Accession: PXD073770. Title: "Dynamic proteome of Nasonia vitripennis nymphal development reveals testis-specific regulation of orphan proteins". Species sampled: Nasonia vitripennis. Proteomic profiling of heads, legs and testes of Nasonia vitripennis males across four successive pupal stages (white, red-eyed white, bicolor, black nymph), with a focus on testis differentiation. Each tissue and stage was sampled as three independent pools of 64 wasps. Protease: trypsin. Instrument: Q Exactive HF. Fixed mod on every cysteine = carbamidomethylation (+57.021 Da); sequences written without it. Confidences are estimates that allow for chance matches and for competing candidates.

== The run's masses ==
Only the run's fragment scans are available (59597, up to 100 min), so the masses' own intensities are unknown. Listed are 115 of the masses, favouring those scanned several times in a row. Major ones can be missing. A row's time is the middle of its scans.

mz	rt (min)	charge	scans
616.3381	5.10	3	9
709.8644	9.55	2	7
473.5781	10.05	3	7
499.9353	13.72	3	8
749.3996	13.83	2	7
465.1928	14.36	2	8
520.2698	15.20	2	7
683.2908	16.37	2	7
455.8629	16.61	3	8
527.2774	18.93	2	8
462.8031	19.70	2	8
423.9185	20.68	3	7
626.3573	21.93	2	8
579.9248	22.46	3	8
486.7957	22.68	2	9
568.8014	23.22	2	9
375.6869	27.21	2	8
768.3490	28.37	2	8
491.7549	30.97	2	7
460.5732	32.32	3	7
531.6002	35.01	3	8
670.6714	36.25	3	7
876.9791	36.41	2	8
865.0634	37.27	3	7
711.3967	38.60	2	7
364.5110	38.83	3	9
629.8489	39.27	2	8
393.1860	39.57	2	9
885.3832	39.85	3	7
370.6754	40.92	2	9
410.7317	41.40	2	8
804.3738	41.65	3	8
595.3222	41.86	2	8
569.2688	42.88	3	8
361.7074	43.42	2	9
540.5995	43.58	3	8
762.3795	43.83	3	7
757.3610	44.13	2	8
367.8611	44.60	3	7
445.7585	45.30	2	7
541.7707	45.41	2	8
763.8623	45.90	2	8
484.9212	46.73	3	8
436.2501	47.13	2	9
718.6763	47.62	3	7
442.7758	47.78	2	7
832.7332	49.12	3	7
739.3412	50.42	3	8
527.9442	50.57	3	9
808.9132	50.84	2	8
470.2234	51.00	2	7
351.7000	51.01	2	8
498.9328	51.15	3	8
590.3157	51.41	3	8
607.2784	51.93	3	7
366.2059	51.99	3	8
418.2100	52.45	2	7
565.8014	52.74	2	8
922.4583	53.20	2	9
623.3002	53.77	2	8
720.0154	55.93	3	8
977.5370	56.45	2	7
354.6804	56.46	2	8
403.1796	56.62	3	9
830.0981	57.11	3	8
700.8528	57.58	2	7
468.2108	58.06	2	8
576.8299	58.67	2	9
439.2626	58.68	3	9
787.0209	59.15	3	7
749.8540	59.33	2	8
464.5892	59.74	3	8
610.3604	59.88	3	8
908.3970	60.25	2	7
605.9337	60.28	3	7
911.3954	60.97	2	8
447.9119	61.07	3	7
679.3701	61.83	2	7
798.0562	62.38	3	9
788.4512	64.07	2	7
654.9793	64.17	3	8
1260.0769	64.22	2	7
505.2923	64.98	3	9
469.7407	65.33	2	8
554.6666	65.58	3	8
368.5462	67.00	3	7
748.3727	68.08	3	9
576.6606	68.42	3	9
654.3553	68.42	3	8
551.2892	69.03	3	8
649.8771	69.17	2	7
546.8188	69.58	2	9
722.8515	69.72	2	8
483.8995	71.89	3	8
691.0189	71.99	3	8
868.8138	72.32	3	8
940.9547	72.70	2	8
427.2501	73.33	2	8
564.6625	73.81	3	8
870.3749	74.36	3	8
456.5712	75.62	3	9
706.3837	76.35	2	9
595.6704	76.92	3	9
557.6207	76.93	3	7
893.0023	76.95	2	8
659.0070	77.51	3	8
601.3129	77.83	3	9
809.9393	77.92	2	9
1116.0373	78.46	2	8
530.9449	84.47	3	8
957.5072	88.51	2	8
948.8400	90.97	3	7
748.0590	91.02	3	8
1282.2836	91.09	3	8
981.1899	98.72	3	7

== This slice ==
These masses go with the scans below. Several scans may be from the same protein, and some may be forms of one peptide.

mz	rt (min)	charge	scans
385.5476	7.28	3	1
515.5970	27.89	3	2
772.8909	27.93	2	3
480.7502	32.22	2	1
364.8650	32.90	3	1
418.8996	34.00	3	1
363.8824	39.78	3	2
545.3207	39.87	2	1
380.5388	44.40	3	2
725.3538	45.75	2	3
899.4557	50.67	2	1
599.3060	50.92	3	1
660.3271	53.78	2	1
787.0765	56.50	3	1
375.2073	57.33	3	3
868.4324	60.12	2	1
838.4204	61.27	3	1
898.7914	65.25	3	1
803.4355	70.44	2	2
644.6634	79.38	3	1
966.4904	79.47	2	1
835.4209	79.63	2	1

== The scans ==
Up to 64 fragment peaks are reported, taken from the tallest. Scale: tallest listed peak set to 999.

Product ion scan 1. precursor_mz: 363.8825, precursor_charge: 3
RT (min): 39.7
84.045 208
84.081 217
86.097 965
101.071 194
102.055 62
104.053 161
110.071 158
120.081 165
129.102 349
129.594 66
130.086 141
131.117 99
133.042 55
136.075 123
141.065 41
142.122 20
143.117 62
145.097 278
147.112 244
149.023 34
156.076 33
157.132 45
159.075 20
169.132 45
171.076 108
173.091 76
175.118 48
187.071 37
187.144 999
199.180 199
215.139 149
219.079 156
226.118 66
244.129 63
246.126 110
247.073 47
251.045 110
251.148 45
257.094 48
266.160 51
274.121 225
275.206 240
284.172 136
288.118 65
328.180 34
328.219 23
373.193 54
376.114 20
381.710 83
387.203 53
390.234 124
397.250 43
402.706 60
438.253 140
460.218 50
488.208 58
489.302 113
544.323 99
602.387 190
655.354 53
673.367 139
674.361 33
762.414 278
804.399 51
Peak labels: 147.112 (y1 +K), 275.206 (y2 +K), 390.234 (y3 +D), 489.302 (y4 +V), 602.387 (y5 +L), 762.414 (y6 +C), 381.710 (y6++), 438.253 (y7++ +I), 215.139 (b2 +TL), 328.219 (b3 +I), 129.102 (y1-H2O), 130.086 (y1-NH3), 129.594 (y2-NH3++), 187.144 (a2), 244.129 (int(DK)), 246.126 (int(IC-CO)), 274.121 (int(IC)), 387.203 (int(LIC)), 84.081 (imm. K-NH3), 86.097 (imm. L/I), 133.042 (imm. C(cam))
Candidate: TLICLVDKK (0.99)
Protein: Eukaryotic peptide chain release factor GTP-binding subunit (A0A7M7GAN4)
Probably mixed in: TADMEFLHK/3 at m/z 364.51, with 173.091 (b2), 284.172 (y2), 288.118 (b3), 544.323 (y4), 673.367 (y5), 804.399 (y6)

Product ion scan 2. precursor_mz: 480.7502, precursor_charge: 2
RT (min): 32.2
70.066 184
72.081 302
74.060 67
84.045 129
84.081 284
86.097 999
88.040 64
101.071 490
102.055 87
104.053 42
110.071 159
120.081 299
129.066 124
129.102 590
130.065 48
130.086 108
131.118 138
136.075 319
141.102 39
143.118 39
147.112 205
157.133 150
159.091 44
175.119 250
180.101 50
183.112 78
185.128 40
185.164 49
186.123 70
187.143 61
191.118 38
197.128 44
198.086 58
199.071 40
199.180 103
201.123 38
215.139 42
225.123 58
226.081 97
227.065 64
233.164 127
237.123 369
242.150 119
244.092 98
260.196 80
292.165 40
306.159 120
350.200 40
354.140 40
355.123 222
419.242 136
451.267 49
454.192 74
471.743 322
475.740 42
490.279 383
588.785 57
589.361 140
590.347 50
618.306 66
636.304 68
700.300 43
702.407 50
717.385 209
Peak labels: 175.119 (y1 +R), 306.159 (y2 +M), 419.242 (y3 +I), 490.279 (y4 +A), 244.092 (b2 +QD), 226.081 (b2-H2O), 227.065 (b2-NH3), 354.140 (b3-H2O), 355.123 (b3-NH3), 454.192 (b4-NH3), 101.071 (a1), 471.743 (precursor-H2O++), 157.133 (int(AI-CO)), 185.128 (int(AI)), 72.081 (imm. V), 84.045 (imm. Q-NH3), 86.097 (imm. L/I), 88.040 (imm. D), 104.053 (imm. M)
Candidate: QDQVAIMR (0.99)
Protein: Eukaryotic peptide chain release factor GTP-binding subunit (A0A7M7GAN4)

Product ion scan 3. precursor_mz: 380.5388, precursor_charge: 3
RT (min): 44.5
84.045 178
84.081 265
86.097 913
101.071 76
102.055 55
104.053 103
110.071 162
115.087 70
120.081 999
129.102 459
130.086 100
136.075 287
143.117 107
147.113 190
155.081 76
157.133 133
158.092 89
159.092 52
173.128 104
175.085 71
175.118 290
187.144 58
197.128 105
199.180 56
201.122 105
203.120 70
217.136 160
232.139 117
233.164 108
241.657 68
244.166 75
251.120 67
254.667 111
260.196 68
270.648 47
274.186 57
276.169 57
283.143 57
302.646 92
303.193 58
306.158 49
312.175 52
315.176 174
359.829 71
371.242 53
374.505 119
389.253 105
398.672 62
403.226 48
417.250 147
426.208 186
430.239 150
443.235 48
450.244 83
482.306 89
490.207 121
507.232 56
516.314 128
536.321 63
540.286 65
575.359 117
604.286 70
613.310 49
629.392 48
Peak labels: 175.118 (y1 +R), 232.139 (y2 +G), 507.232 (y4 +QM(ox)), 604.286 (y5 +P), 302.646 (y5++), 251.120 (y6+++ +F), 276.169 (b2 +FK), 389.253 (b3 +L), 536.321 (b4 +F), 158.092 (y1-NH3), 315.176 (y3-CH4SO), 443.235 (y4-CH4SO), 490.207 (y4-NH3), 540.286 (y5-CH4SO), 270.648 (y5-CH4SO++), 371.242 (b3-H2O), 84.045 (imm. Q-NH3), 84.081 (imm. K-NH3), 86.097 (imm. L/I), 101.071 (imm. Q), 104.053 (imm. M), 120.081 (imm. F)
Candidate: FKLFPQM(ox)GR (0.99)
Protein: Eukaryotic peptide chain release factor GTP-binding subunit (A0A7M7GAN4)

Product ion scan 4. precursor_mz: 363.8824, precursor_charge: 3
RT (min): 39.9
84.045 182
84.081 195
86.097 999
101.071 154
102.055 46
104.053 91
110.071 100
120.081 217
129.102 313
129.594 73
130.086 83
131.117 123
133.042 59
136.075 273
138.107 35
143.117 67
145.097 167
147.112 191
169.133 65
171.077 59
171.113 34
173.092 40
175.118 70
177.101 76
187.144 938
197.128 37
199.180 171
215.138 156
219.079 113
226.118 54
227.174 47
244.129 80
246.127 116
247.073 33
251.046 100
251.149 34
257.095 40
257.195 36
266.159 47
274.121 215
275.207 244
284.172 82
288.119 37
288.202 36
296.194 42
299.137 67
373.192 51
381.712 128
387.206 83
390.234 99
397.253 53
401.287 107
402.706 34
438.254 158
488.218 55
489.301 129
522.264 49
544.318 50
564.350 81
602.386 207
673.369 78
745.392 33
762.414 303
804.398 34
The same precursor as scan 1 and at about the same time. The peaks in common include that scan's y1, y2, y3, y4, y5, y6, y6++ and y7++.
Peak labels: 147.112 (y1 +K), 275.207 (y2 +K), 138.107 (y2++), 390.234 (y3 +D), 489.301 (y4 +V), 602.386 (y5 +L), 762.414 (y6 +C), 381.712 (y6++), 438.254 (y7++ +I), 215.138 (b2 +TL), 129.102 (y1-H2O), 130.086 (y1-NH3), 257.195 (y2-H2O), 129.594 (y2-NH3++), 745.392 (y6-NH3), 197.128 (b2-H2O), 187.144 (a2), 199.180 (int(LI-CO)), 227.174 (int(LI)), 244.129 (int(DK)), 246.127 (int(IC-CO)), 274.121 (int(IC)), 373.192 (int(CLV)), 387.206 (int(LIC)), 488.218 (int(CLVD)), 84.081 (imm. K-NH3), 86.097 (imm. L/I), 133.042 (imm. C(cam))
Candidate: TLICLVDKK (0.99)
Protein: Eukaryotic peptide chain release factor GTP-binding subunit (A0A7M7GAN4)

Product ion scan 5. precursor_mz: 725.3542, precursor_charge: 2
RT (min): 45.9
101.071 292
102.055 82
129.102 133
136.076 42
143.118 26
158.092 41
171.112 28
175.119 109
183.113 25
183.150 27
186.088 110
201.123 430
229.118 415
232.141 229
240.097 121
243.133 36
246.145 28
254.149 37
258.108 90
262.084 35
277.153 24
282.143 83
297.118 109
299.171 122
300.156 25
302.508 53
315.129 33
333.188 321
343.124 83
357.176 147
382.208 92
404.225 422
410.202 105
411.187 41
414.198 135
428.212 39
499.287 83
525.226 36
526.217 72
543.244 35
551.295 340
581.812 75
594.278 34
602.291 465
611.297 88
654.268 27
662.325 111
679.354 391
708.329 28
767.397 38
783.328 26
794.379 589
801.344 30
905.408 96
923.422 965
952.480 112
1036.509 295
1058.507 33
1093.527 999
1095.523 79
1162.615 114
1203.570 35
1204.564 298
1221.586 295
Peak labels: 175.119 (y1 +R), 232.141 (y2 +G), 333.188 (y3 +T), 404.225 (y4 +A), 551.295 (y5 +F), 679.354 (y6 +Q), 794.379 (y7 +D), 923.422 (y8 +E), 1036.509 (y9 +L), 1093.527 (y10 +G), 1221.586 (y11 +Q), 611.297 (y11++), 229.118 (b2 +VE), 357.176 (b3 +Q), 414.198 (b4 +G), 158.092 (y1-NH3), 662.325 (y6-NH3), 905.408 (y8-H2O), 1203.570 (y11-H2O), 1204.564 (y11-NH3), 602.291 (y11-H2O++), 201.123 (a2), 143.118 (int(GL-CO)), 171.112 (int(GL)), 186.088 (int(QG)), 240.097 (int(EQ-H2O)), 243.133 (int(LE)), 258.108 (int(EQ)), 282.143 (int(GLE-H2O)), 297.118 (int(EQG-H2O)), 299.171 (int(QGL)), 300.156 (int(GLE)), 315.129 (int(EQG)), 428.212 (int(EQGL)), 101.071 (imm. Q), 102.055 (imm. E)
Candidate: VEQGLEDQFATGR (0.99)
Protein: 40S ribosomal protein S8 (100117715, A0A7M7G4N5)

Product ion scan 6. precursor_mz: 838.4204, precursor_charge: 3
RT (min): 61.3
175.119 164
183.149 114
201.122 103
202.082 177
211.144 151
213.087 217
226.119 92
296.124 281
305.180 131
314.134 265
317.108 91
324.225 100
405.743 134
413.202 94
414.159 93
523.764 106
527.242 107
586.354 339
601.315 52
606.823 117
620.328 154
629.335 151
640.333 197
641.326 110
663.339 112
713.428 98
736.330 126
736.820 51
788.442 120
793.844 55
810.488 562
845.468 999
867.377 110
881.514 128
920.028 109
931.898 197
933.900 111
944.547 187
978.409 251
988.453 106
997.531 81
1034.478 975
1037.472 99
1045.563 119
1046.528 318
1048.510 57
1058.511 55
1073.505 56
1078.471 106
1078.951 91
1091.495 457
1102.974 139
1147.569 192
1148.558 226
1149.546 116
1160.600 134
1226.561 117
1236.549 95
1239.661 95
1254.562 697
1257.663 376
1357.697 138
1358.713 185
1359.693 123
Peak labels: 305.180 (y3 +SAK), 586.354 (y6 +PAL), 788.442 (y8 +TT), 845.468 (y9 +G), 944.547 (y10 +V), 1160.600 (y12 +DT), 1257.663 (y13 +P), 629.335 (y13++), 1148.558 (y21++), 978.409 (b8), 1091.495 (b9 +L), 1254.562 (b10 +Y), 201.122 (y2-NH3), 1239.661 (y13-H2O), 620.328 (y13-H2O++), 314.134 (b3-NH3), 1236.549 (b10-H2O), 1226.561 (a10), 213.087 (int(PD)), 413.202 (int(PDTV))
Candidate: KSDQFQEDLYPDTVGTTPALSAK via the M+2 peak (0.90)
Protein: Coronin (100122439, A0A7M7J065)

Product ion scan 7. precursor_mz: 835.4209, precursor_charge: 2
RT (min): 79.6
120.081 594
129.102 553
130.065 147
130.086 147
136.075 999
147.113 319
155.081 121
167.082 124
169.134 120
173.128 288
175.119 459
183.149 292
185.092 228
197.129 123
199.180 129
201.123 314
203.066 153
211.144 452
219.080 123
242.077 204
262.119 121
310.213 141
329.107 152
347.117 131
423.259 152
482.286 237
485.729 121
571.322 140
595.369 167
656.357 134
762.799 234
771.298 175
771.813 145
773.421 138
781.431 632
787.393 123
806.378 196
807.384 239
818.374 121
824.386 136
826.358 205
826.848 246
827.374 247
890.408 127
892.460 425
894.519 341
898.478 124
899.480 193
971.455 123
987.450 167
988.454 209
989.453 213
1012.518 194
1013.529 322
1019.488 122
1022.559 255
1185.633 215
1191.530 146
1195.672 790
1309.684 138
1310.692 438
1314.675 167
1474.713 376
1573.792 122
Peak labels: 147.113 (y1 +K), 423.259 (y3 +YL), 1195.672 (y10), 203.066 (b2 +DS), 347.117 (b4 +GS), 129.102 (y1-H2O), 130.086 (y1-NH3), 242.077 (b3-H2O), 329.107 (b4-H2O), 120.081 (imm. F), 136.075 (imm. Y)
Candidate: DSGSQPTFSQLVYLK (0.90)
Protein: GH18 domain-containing protein (100117036, A0A7M7G3R0)

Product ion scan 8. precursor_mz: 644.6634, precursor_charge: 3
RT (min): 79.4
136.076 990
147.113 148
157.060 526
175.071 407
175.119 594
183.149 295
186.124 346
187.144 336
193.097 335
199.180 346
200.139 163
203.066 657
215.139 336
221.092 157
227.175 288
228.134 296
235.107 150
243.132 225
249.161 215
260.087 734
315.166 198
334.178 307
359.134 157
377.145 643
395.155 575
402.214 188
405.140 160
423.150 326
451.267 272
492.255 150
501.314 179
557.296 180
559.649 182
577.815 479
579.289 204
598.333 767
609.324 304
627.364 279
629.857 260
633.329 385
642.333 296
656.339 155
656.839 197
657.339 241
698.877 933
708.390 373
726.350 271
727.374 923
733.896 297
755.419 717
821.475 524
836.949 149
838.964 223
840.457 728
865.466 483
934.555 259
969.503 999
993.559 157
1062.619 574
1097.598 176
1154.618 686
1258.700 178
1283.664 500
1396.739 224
Peak labels: 175.119 (y1 +R), 451.267 (y3 +YL), 598.333 (y4 +F), 727.374 (y5 +E), 840.457 (y6 +L), 969.503 (y7 +E), 1097.598 (y8 +K), 1154.618 (y9 +G), 577.815 (y9++), 1283.664 (y10 +E), 642.333 (y10++), 1396.739 (y11 +L), 698.877 (y11++), 755.419 (y12++ +I), 836.949 (y13++ +Y), 865.466 (y14++ +G), 203.066 (b2 +SD), 260.087 (b3 +G), 423.150 (b4 +Y), 633.329 (y10-H2O++), 405.140 (b4-H2O), 175.071 (a2), 395.155 (a4), 186.124 (int(GK)), 193.097 (int(GY-CO)), 199.180 (int(IL-CO)), 215.139 (int(LE-CO)), 221.092 (int(GY)), 227.175 (int(IL)), 243.132 (int(LE)), 315.166 (int(EGK)), 334.178 (int(GYI)), 136.076 (imm. Y)
Candidate: SDGYILEGKELEFYLR (0.99)
Protein: 40S ribosomal protein S8 (100117715, A0A7M7G4N5)

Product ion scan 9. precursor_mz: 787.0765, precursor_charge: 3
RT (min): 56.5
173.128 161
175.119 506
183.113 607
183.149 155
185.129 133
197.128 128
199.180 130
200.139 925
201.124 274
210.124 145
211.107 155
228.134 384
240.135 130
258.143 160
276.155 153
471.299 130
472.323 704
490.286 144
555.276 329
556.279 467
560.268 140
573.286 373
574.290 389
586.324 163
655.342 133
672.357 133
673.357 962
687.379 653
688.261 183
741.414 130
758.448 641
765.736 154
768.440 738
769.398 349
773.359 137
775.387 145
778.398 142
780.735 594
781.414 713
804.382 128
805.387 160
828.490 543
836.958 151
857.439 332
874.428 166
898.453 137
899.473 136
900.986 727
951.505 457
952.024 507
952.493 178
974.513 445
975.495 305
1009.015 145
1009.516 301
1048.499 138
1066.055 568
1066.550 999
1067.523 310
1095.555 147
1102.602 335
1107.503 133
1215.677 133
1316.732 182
Peak labels: 276.155 (y2 +EK), 490.286 (y4 +TL), 974.513 (y8), 1102.602 (y9 +K), 1215.677 (y10 +L), 1316.732 (y11 +T), 836.958 (y14++ +NEI), 900.986 (y16++ +GA), 951.505 (y17++ +T), 1009.015 (y18++ +D), 1066.055 (y19++ +N), 228.134 (b2 +QV), 258.143 (y2-H2O), 210.124 (b2-H2O), 211.107 (b2-NH3), 805.387 (b15-H2O++), 200.139 (a2), 780.735 (precursor-H2O+++), 1009.516 (y18++ M+1), 1066.550 (y19++ M+1)
Candidate: QVNDTGANEITLKENIQTLEK via the M+1 peak (0.95)
Protein: CAP-Gly domain-containing protein (A0A7M7HCA7)

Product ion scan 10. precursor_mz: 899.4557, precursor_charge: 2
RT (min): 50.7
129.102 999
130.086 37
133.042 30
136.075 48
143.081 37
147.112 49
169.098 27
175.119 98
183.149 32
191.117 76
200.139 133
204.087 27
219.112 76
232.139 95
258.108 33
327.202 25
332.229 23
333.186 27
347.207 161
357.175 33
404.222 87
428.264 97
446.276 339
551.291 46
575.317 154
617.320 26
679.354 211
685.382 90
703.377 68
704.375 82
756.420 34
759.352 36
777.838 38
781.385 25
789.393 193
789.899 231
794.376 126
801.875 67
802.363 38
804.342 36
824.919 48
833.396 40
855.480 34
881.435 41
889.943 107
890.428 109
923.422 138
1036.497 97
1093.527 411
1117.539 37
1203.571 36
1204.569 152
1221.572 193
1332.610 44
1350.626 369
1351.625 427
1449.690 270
Peak labels: 175.119 (y1 +R), 232.139 (y2 +G), 333.186 (y3 +T), 404.222 (y4 +A), 551.291 (y5 +F), 679.354 (y6 +Q), 794.376 (y7 +D), 923.422 (y8 +E), 1036.497 (y9 +L), 1093.527 (y10 +G), 1221.572 (y11 +Q), 1350.626 (y12 +E), 1449.690 (y13 +V), 789.393 (y14++ +K), 824.919 (y15++ +A), 219.112 (b2 +FA), 347.207 (b3 +K), 446.276 (b4 +V), 575.317 (b5 +E), 703.377 (b6 +Q), 1117.539 (b10), 1203.571 (y11-H2O), 1204.569 (y11-NH3), 1332.610 (y12-H2O), 428.264 (b4-H2O), 855.480 (b8-H2O), 191.117 (a2), 889.943 (precursor-NH3++), 200.139 (int(AK)), 258.108 (int(EQ)), 357.175 (int(VEQ)), 704.375 (b6 M+1), 789.899 (y14++ M+1), 1351.625 (y12 M+1)
Candidate: FAKVEQGLEDQFATGR via the M+2 peak (0.99)
Protein: 40S ribosomal protein S8 (100117715, A0A7M7G4N5)

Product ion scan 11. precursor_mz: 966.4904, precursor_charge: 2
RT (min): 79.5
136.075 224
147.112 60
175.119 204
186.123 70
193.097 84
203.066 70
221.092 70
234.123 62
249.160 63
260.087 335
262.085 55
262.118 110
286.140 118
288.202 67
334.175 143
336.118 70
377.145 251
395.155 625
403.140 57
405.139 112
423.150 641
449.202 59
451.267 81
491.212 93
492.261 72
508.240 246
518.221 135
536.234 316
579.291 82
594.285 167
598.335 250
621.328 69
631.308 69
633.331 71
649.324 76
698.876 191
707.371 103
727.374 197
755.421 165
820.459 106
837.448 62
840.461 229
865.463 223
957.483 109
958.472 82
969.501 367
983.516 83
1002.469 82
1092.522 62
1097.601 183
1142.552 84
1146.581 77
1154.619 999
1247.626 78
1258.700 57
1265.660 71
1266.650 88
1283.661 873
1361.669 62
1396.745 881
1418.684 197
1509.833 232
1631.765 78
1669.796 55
The same neutral mass as scan 8, in a different charge state and at about the same time. The peaks in common include scan 8's y7, y8, y9, y10, y11, y11++, y12++ and y14++.
Peak labels: 175.119 (y1 +R), 288.202 (y2 +L), 451.267 (y3 +Y), 598.335 (y4 +F), 727.374 (y5 +E), 840.461 (y6 +L), 969.501 (y7 +E), 1097.601 (y8 +K), 1154.619 (y9 +G), 1283.661 (y10 +E), 1396.745 (y11 +L), 698.876 (y11++), 1509.833 (y12 +I), 755.421 (y12++), 865.463 (y14++ +GY), 203.066 (b2 +SD), 260.087 (b3 +G), 423.150 (b4 +Y), 536.234 (b5 +I), 649.324 (b6 +L), 1092.522 (b10), 1265.660 (y10-H2O), 633.331 (y10-H2O++), 405.139 (b4-H2O), 518.221 (b5-H2O), 631.308 (b6-H2O), 395.155 (a4), 508.240 (a5), 957.483 (precursor-H2O++), 186.123 (int(GK)), 193.097 (int(GY-CO)), 221.092 (int(GY)), 334.175 (int(GYI)), 336.118 (int(DGY)), 449.202 (int(DGYI)), 136.075 (imm. Y)
Candidate: SDGYILEGKELEFYLR (0.99)
Protein: 40S ribosomal protein S8 (100117715, A0A7M7G4N5)

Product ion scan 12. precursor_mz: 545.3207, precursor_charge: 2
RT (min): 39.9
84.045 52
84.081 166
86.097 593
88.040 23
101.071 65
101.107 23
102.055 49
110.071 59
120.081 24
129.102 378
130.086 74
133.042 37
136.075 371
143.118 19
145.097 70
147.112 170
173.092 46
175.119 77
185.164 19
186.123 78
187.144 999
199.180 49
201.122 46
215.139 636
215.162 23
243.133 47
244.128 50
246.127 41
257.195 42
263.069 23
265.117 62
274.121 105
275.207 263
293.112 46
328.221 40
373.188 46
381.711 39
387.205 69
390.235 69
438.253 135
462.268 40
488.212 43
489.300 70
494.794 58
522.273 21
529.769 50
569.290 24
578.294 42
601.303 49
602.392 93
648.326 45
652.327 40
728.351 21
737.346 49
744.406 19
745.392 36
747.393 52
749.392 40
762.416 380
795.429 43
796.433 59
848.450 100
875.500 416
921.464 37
Same neutral mass as scan 1, at another charge and at about the same time. The peaks in common include that scan's b3, y1, y2, y3, y4, y6, y6++ and y7++.
Peak labels: 147.112 (y1 +K), 275.207 (y2 +K), 390.235 (y3 +D), 489.300 (y4 +V), 762.416 (y6 +CL), 381.711 (y6++), 875.500 (y7 +I), 438.253 (y7++), 494.794 (y8++ +L), 215.139 (b2 +TL), 328.221 (b3 +I), 129.102 (y1-H2O), 130.086 (y1-NH3), 257.195 (y2-H2O), 744.406 (y6-H2O), 745.392 (y6-NH3), 187.144 (a2), 244.128 (int(DK)), 246.127 (int(IC-CO)), 274.121 (int(IC)), 373.188 (int(CLV)), 387.205 (int(LIC)), 488.212 (int(CLVD)), 84.081 (imm. K-NH3), 86.097 (imm. L/I), 88.040 (imm. D), 101.107 (imm. K), 133.042 (imm. C(cam))
Candidate: TLICLVDKK (0.99)
Protein: Eukaryotic peptide chain release factor GTP-binding subunit (A0A7M7GAN4)

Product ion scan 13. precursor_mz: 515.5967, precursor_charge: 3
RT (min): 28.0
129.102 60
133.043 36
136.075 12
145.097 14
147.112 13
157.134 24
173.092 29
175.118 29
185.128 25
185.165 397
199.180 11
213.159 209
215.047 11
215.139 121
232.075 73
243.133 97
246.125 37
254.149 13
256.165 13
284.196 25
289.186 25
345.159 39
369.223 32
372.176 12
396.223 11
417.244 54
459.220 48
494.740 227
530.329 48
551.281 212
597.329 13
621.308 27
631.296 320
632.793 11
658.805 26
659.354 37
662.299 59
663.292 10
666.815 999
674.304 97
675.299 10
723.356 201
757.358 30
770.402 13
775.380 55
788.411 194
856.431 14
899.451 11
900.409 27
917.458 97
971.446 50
Peak labels: 175.118 (y1 +R), 674.304 (y6), 459.220 (y8++ +SR), 494.740 (y9++ +A), 551.281 (y10++ +I), 631.296 (y11++ +C), 666.815 (y12++ +A), 723.356 (y13++ +L), 213.159 (b2 +VL), 284.196 (b3 +A), 900.409 (y8-NH3), 971.446 (y9-NH3), 185.165 (a2), 157.134 (int(LA-CO)), 185.128 (int(LA)), 232.075 (int(AC)), 345.159 (int(LAC)), 133.043 (imm. C(cam))
Candidate: VLACIASRPGQCGR (0.99)
Protein: 40S ribosomal protein S8 (100117715, A0A7M7G4N5)
Probably mixed in: IEEELGAAAK/2 at m/z 515.77, with 147.112 (y1), 243.133 (b2), 289.186 (y3), 372.176 (b3), 417.244 (y5), 530.329 (y6), 788.411 (y8), 917.458 (y9)

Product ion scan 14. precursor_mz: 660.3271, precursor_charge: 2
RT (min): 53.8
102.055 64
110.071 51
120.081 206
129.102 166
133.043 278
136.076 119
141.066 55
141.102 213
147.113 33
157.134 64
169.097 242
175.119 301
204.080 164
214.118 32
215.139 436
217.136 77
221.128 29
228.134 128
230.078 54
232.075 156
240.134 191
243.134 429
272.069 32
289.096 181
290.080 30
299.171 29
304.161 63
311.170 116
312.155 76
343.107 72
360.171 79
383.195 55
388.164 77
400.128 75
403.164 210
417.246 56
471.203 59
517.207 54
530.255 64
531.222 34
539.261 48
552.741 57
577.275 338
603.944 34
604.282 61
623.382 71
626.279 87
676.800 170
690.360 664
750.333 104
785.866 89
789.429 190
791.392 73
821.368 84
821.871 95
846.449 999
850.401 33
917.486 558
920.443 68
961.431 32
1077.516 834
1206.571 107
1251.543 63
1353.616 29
Peak labels: 175.119 (y1 +R), 304.161 (y2 +E), 417.246 (y3 +L), 577.275 (y4 +C), 690.360 (y5 +I), 789.429 (y6 +V), 846.449 (y7 +G), 917.486 (y8 +A), 1077.516 (y9 +C), 539.261 (y9++), 243.134 (b2 +IE), 403.164 (b3 +C), 531.222 (b5 +AG), 530.255 (y9-H2O++), 215.139 (a2), 204.080 (int(CA-CO)), 228.134 (int(AGV)), 232.075 (int(CA)), 272.069 (int(EC-H2O)), 289.096 (int(CAG)), 290.080 (int(EC)), 388.164 (int(CAGV)), 102.055 (imm. E), 133.043 (imm. C(cam))
Candidate: IECAGVICLER (0.99)
Protein: Eukaryotic peptide chain release factor GTP-binding subunit (A0A7M7GAN4)

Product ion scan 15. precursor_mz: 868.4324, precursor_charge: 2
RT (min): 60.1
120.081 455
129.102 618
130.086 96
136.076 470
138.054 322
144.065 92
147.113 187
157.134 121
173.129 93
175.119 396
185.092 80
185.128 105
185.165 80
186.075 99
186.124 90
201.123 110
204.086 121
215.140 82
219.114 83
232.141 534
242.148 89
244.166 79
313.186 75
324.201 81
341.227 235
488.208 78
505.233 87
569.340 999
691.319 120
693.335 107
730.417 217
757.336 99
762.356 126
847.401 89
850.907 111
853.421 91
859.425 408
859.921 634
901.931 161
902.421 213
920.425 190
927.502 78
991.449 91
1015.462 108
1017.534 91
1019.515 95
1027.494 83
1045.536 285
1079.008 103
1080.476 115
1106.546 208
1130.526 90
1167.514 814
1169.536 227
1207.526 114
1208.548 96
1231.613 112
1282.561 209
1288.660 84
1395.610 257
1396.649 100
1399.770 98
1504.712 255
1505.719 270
Peak labels: 175.119 (y1 +R), 232.141 (y2 +G), 505.233 (y5 +GSE), 691.319 (y6 +W), 762.356 (y7 +A), 1080.476 (y10 +GNF), 1167.514 (y11 +S), 1282.561 (y12 +D), 1395.610 (y13 +L), 185.128 (b2 +AL), 341.227 (b3 +R), 569.340 (b5 +LD), 1045.536 (b10), 1231.613 (b11 +W), 1288.660 (b12 +G), 1504.712 (b14 +SE), 488.208 (y5-NH3), 324.201 (b3-NH3), 157.134 (a2), 859.425 (precursor-H2O++), 859.921 (precursor-NH3++), 219.114 (int(FA)), 120.081 (imm. F), 1505.719 (b14 M+1)
Candidate: ALRLDSGNFAWGSEGR (0.99)
Protein: 40S ribosomal protein S8 (100117715, A0A7M7G4N5)

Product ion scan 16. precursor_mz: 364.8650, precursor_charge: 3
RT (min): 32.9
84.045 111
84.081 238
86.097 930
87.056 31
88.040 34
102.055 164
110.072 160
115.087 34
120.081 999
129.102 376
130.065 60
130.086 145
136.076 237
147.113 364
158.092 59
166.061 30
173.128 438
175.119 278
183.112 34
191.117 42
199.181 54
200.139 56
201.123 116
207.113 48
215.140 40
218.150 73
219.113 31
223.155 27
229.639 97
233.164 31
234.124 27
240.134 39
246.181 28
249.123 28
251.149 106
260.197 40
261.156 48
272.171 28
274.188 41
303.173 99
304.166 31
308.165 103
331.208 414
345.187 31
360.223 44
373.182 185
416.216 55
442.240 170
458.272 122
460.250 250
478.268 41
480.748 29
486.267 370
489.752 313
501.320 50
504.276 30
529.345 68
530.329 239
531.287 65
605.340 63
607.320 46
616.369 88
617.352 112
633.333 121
Peak labels: 175.119 (y1 +R), 274.188 (y2 +V), 331.208 (y3 +G), 460.250 (y4 +E), 607.320 (y5 +F), 304.166 (y5++), 373.182 (b3 +SRE), 486.267 (b4 +L), 633.333 (b5 +F), 158.092 (y1-NH3), 442.240 (y4-H2O), 416.216 (y7-H2O++), 308.165 (b5-H2O++), 345.187 (a3), 458.272 (a4), 605.340 (a5), 84.045 (imm. E-H2O), 86.097 (imm. L/I), 102.055 (imm. E), 120.081 (imm. F)
Candidate: SRELFEGVR (0.99)
Protein: Translin (A0A7M7Q1V5)

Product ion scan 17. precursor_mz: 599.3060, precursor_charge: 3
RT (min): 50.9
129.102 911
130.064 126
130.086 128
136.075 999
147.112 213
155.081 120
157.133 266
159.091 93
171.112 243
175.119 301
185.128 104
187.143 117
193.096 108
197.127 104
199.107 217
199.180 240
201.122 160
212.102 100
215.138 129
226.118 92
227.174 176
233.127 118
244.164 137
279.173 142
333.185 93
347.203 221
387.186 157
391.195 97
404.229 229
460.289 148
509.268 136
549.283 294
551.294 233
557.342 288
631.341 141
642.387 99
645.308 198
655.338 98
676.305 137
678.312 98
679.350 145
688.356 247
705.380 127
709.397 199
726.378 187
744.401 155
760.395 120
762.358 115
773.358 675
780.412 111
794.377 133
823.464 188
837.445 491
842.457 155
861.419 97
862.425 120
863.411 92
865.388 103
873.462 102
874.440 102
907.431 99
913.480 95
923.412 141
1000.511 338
Relative to scan 5, the neutral mass is about 346.20 Da heavier. Shared peaks include scan 5's y1, y3, y4, y5, y6, y7 and y8. Moved by the same mass: that scan's b4 to 760.395 (b7 here).
Peak labels: 175.119 (y1 +R), 333.185 (y3 +TG), 404.229 (y4 +A), 551.294 (y5 +F), 679.350 (y6 +Q), 794.377 (y7 +D), 923.412 (y8 +E), 347.203 (b3 +FAK), 760.395 (b7)
Candidate: FAKVEQGLEDQFATGR (0.90)
Protein: 40S ribosomal protein S8 (100117715, A0A7M7G4N5)

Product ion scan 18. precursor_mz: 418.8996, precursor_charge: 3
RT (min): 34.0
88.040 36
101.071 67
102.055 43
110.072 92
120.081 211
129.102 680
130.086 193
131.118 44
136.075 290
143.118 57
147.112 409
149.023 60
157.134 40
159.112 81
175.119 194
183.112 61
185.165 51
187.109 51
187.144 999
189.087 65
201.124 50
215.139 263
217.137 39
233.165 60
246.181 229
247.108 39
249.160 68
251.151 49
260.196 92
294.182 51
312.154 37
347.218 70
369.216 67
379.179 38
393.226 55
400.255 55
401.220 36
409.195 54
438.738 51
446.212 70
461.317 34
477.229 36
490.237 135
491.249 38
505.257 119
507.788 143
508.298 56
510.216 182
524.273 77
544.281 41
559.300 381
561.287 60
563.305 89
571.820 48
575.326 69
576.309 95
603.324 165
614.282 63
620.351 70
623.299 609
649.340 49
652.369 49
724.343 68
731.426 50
Peak labels: 147.112 (y1 +K), 246.181 (y2 +V), 524.273 (y4 +YD), 652.369 (y5 +K), 490.237 (b4), 603.324 (b5 +L), 731.426 (b6 +K), 505.257 (b8++ +YD), 129.102 (y1-H2O), 130.086 (y1-NH3), 438.738 (b7-H2O++), 575.326 (a5), 88.040 (imm. D), 120.081 (imm. F), 136.075 (imm. Y)
Candidate: RFDALKYDVK (0.99)
Protein: Translin (A0A7M7Q1V5)

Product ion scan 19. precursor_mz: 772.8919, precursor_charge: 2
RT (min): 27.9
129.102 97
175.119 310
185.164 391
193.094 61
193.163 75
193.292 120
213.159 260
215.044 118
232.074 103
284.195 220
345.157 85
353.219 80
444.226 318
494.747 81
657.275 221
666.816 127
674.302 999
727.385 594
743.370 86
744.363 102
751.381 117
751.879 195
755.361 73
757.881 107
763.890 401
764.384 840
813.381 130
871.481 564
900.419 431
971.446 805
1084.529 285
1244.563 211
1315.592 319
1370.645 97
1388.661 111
The same neutral mass as scan 13, at another charge and at about the same time. Shared peaks include scan 13's b2, b3, y1, y6 and y12++.
Peak labels: 175.119 (y1 +R), 674.302 (y6), 666.816 (y12++), 213.159 (b2 +VL), 284.195 (b3 +A), 444.226 (b4 +C), 871.481 (b8), 657.275 (y6-NH3), 813.381 (y7-NH3), 971.446 (y9-NH3), 1084.529 (y10-NH3), 1244.563 (y11-NH3), 1315.592 (y12-NH3), 185.164 (a2), 763.890 (precursor-H2O++), 764.384 (precursor-NH3++), 232.074 (int(AC)), 345.157 (int(LAC))
Candidate: VLACIASRPGQCGR (0.90)
Protein: 40S ribosomal protein S8 (100117715, A0A7M7G4N5)

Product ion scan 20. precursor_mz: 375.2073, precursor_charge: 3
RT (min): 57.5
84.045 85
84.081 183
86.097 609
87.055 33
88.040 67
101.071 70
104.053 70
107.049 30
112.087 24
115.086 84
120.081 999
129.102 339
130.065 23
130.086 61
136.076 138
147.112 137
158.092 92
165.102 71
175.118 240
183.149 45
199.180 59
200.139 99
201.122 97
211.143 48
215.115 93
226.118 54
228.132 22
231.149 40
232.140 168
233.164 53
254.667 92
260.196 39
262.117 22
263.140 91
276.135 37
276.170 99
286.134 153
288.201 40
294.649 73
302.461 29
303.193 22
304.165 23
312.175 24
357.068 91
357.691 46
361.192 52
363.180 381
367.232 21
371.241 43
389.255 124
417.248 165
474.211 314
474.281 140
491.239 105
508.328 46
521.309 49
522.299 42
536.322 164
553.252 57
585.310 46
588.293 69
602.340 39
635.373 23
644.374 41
Against scan 3, this peptide measures about 15.99 Da lighter. Recurring here: scan 3's b2, b3, b4, y1 and y2. Moved by the same mass, divided by the ion's charge: scan 3's y4 to 491.239, y5 to 588.293, y5++ to 294.649.
Peak labels: 175.118 (y1 +R), 232.140 (y2 +G), 363.180 (y3 +M), 491.239 (y4 +Q), 588.293 (y5 +P), 294.649 (y5++), 276.170 (b2 +FK), 389.255 (b3 +L), 536.322 (b4 +F), 158.092 (y1-NH3), 215.115 (y2-NH3), 474.211 (y4-NH3), 286.134 (y5-NH3++), 371.241 (b3-H2O), 508.328 (a4), 226.118 (int(PQ)), 84.045 (imm. Q-NH3), 84.081 (imm. K-NH3), 86.097 (imm. L/I), 101.071 (imm. Q), 104.053 (imm. M), 112.087 (imm. R-NH3), 120.081 (imm. F)
Candidate: FKLFPQMGR (0.99)
Protein: Eukaryotic peptide chain release factor GTP-binding subunit (A0A7M7GAN4)

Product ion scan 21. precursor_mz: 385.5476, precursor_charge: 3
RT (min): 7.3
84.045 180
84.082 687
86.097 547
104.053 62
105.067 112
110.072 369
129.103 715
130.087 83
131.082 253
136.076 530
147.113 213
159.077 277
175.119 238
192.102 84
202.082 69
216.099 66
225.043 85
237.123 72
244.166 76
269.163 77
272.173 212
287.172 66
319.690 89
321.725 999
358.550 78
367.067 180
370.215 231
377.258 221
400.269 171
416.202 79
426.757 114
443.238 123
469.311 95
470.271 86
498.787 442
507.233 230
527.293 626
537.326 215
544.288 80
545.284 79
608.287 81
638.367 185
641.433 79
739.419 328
Peak labels: 175.119 (y1 +R), 272.173 (y2 +P), 400.269 (y3 +K), 537.326 (y4 +H), 269.163 (y4++), 638.367 (y5 +T), 319.690 (y5++), 739.419 (y6 +T), 370.215 (y6++), 426.757 (y7++ +I), 470.271 (y8++ +S), 498.787 (y9++ +G), 527.293 (y10++ +G), 159.077 (b2 +TG), 216.099 (b3 +G), 131.082 (a2), 202.082 (int(GGS)), 84.082 (imm. K-NH3), 86.097 (imm. L/I), 110.072 (imm. H)
Candidate: TGGSITTHKPR (0.99)
Protein: Coronin (100122439, A0A7M7J065)

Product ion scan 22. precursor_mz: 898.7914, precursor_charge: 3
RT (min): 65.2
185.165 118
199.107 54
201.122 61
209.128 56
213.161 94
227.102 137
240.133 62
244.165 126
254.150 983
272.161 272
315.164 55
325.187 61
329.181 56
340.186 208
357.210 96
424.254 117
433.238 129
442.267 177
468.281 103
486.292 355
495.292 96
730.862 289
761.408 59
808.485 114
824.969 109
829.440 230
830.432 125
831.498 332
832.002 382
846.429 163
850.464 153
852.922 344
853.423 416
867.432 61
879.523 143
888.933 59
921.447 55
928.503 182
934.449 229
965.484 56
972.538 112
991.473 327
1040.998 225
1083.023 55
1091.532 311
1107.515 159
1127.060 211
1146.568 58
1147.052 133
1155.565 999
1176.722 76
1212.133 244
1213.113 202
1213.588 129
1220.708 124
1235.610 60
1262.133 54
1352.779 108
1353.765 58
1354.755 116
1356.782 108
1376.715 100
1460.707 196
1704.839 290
Peak labels: 433.238 (y4), 761.408 (y7 +NTL), 921.447 (y8 +C), 1107.515 (y10 +DA), 1235.610 (y11 +K), 1460.707 (y13 +PQ), 730.862 (y13++), 1704.839 (y15 +PF), 852.922 (y15++), 934.449 (y16++ +Y), 991.473 (y17++ +N), 1040.998 (y18++ +V), 1091.532 (y19++ +T), 1127.060 (y20++ +A), 1155.565 (y21++ +G), 272.161 (b3 +ATV), 442.267 (b5 +LG), 201.122 (y2-NH3), 315.164 (y3-NH3), 1083.023 (y19-NH3++), 1146.568 (y21-H2O++), 1147.052 (y21-NH3++), 254.150 (b3-H2O), 424.254 (b5-H2O), 495.292 (b6-H2O), 244.165 (a3), 185.165 (int(VL-CO)), 213.161 (int(VL)), 329.181 (int(NTL)), 853.423 (y15++ M+1)
Candidate: ATVLGATVNYPFPQKDACNTLTNAK (0.99)
Protein: MD-2-related lipid-recognition domain-containing protein (A0A7M7QFE0)

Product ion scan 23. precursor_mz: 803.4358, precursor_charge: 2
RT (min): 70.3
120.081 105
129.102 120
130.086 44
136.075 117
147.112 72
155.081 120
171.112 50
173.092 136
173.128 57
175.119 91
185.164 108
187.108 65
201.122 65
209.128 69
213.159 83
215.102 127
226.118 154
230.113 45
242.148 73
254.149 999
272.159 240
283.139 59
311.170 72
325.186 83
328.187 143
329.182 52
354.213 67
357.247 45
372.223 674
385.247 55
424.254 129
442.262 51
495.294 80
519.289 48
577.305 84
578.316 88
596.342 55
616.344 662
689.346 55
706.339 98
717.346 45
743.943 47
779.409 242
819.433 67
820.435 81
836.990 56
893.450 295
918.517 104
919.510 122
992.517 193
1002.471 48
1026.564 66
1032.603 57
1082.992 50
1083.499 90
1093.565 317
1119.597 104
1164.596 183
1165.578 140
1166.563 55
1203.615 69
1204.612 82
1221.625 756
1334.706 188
Compared with scan 22, this peptide measures about 1088.50 Da lighter. Recurring here: scan 22's b3 and b5. Moved by the same mass: scan 22's y11 to 147.112 (y1 here), y15 to 616.344 (y5 here).
Peak labels: 147.112 (y1 +K), 372.223 (y3 +PQ), 519.289 (y4 +F), 616.344 (y5 +P), 779.409 (y6 +Y), 893.450 (y7 +N), 992.517 (y8 +V), 1093.565 (y9 +T), 1164.596 (y10 +A), 1221.625 (y11 +G), 1334.706 (y12 +L), 173.092 (b2 +AT), 272.159 (b3 +V), 385.247 (b4 +L), 442.262 (b5 +G), 129.102 (y1-H2O), 130.086 (y1-NH3), 354.213 (y3-H2O), 1203.615 (y11-H2O), 155.081 (b2-H2O), 254.149 (b3-H2O), 424.254 (b5-H2O), 495.294 (b6-H2O), 596.342 (b7-H2O), 357.247 (a4), 171.112 (int(LG)), 173.128 (int(TV-CO)), 185.164 (int(VL-CO)), 201.122 (int(TV)), 213.159 (int(VL)), 226.118 (int(PQ)), 230.113 (int(GAT)), 242.148 (int(LGA)), 329.182 (int(GATV)), 120.081 (imm. F), 136.075 (imm. Y), 1204.612 (y11-H2O M+1)
Candidate: ATVLGATVNYPFPQK (0.99)
Protein: MD-2-related lipid-recognition domain-containing protein (A0A7M7QFE0)

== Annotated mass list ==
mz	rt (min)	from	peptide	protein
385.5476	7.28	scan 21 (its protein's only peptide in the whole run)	TGGSITTHKPR	Coronin (A0A7M7J065) (rests on one peptide)
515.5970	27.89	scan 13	VLACIASRPGQCGR	40S ribosomal protein S8 (A0A7M7G4N5)
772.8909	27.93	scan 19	VLACIASRPGQCGR	40S ribosomal protein S8 (A0A7M7G4N5)
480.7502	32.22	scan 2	QDQVAIMR	Eukaryotic peptide chain release factor GTP-binding subunit (A0A7M7GAN4)
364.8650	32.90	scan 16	SRELFEGVR	Translin (A0A7M7Q1V5)
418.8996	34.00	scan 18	RFDALKYDVK	Translin (A0A7M7Q1V5)
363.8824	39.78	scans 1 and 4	TLICLVDKK	Eukaryotic peptide chain release factor GTP-binding subunit (A0A7M7GAN4)
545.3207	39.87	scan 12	TLICLVDKK	Eukaryotic peptide chain release factor GTP-binding subunit (A0A7M7GAN4)
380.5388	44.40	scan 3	FKLFPQM(ox)GR	Eukaryotic peptide chain release factor GTP-binding subunit (A0A7M7GAN4)
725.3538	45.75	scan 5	VEQGLEDQFATGR	40S ribosomal protein S8 (A0A7M7G4N5)
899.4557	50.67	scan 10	FAKVEQGLEDQFATGR via the M+2 peak	40S ribosomal protein S8 (A0A7M7G4N5)
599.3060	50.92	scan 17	FAKVEQGLEDQFATGR	40S ribosomal protein S8 (A0A7M7G4N5)
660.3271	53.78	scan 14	IECAGVICLER	Eukaryotic peptide chain release factor GTP-binding subunit (A0A7M7GAN4)
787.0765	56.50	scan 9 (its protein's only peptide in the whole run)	QVNDTGANEITLKENIQTLEK via the M+1 peak	CAP-Gly domain-containing protein (A0A7M7HCA7) (rests on one peptide)
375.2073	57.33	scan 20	FKLFPQMGR	Eukaryotic peptide chain release factor GTP-binding subunit (A0A7M7GAN4)
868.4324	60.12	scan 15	ALRLDSGNFAWGSEGR	40S ribosomal protein S8 (A0A7M7G4N5)
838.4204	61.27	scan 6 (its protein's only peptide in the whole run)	KSDQFQEDLYPDTVGTTPALSAK via the M+2 peak	Coronin (A0A7M7J065) (rests on one peptide)
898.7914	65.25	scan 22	ATVLGATVNYPFPQKDACNTLTNAK	MD-2-related lipid-recognition domain-containing protein (A0A7M7QFE0)
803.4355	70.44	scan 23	ATVLGATVNYPFPQK	MD-2-related lipid-recognition domain-containing protein (A0A7M7QFE0)
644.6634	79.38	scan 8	SDGYILEGKELEFYLR	40S ribosomal protein S8 (A0A7M7G4N5)
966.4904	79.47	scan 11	SDGYILEGKELEFYLR	40S ribosomal protein S8 (A0A7M7G4N5)
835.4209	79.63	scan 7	DSGSQPTFSQLVYLK	GH18 domain-containing protein (A0A7M7G3R0)

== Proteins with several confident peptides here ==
- Scans 1, 2, 3, 4, 12, 14 and 20: 4 peptides of Eukaryotic peptide chain release factor GTP-binding subunit (A0A7M7GAN4). These scans cover residues 583-591 and 605-632 of its 652 residues.
- Scans 5, 8, 10, 11, 13, 15, 17 and 19: 5 peptides of 40S ribosomal protein S8 (100117715, A0A7M7G4N5). These scans cover residues 57-72 and 155-200 of its 208 residues.
- Scans 6 and 21: 2 peptides of Coronin (100122439, A0A7M7J065). These scans cover residues 392-414 and 431-441 of its 596 residues.
- Scans 16 and 18: 2 peptides of Translin (A0A7M7Q1V5). These scans cover residues 65-73 and 198-207 of its 246 residues.
- Scans 22 and 23: 2 peptides of MD-2-related lipid-recognition domain-containing protein (A0A7M7QFE0). These scans cover residues 74-98 of its 150 residues.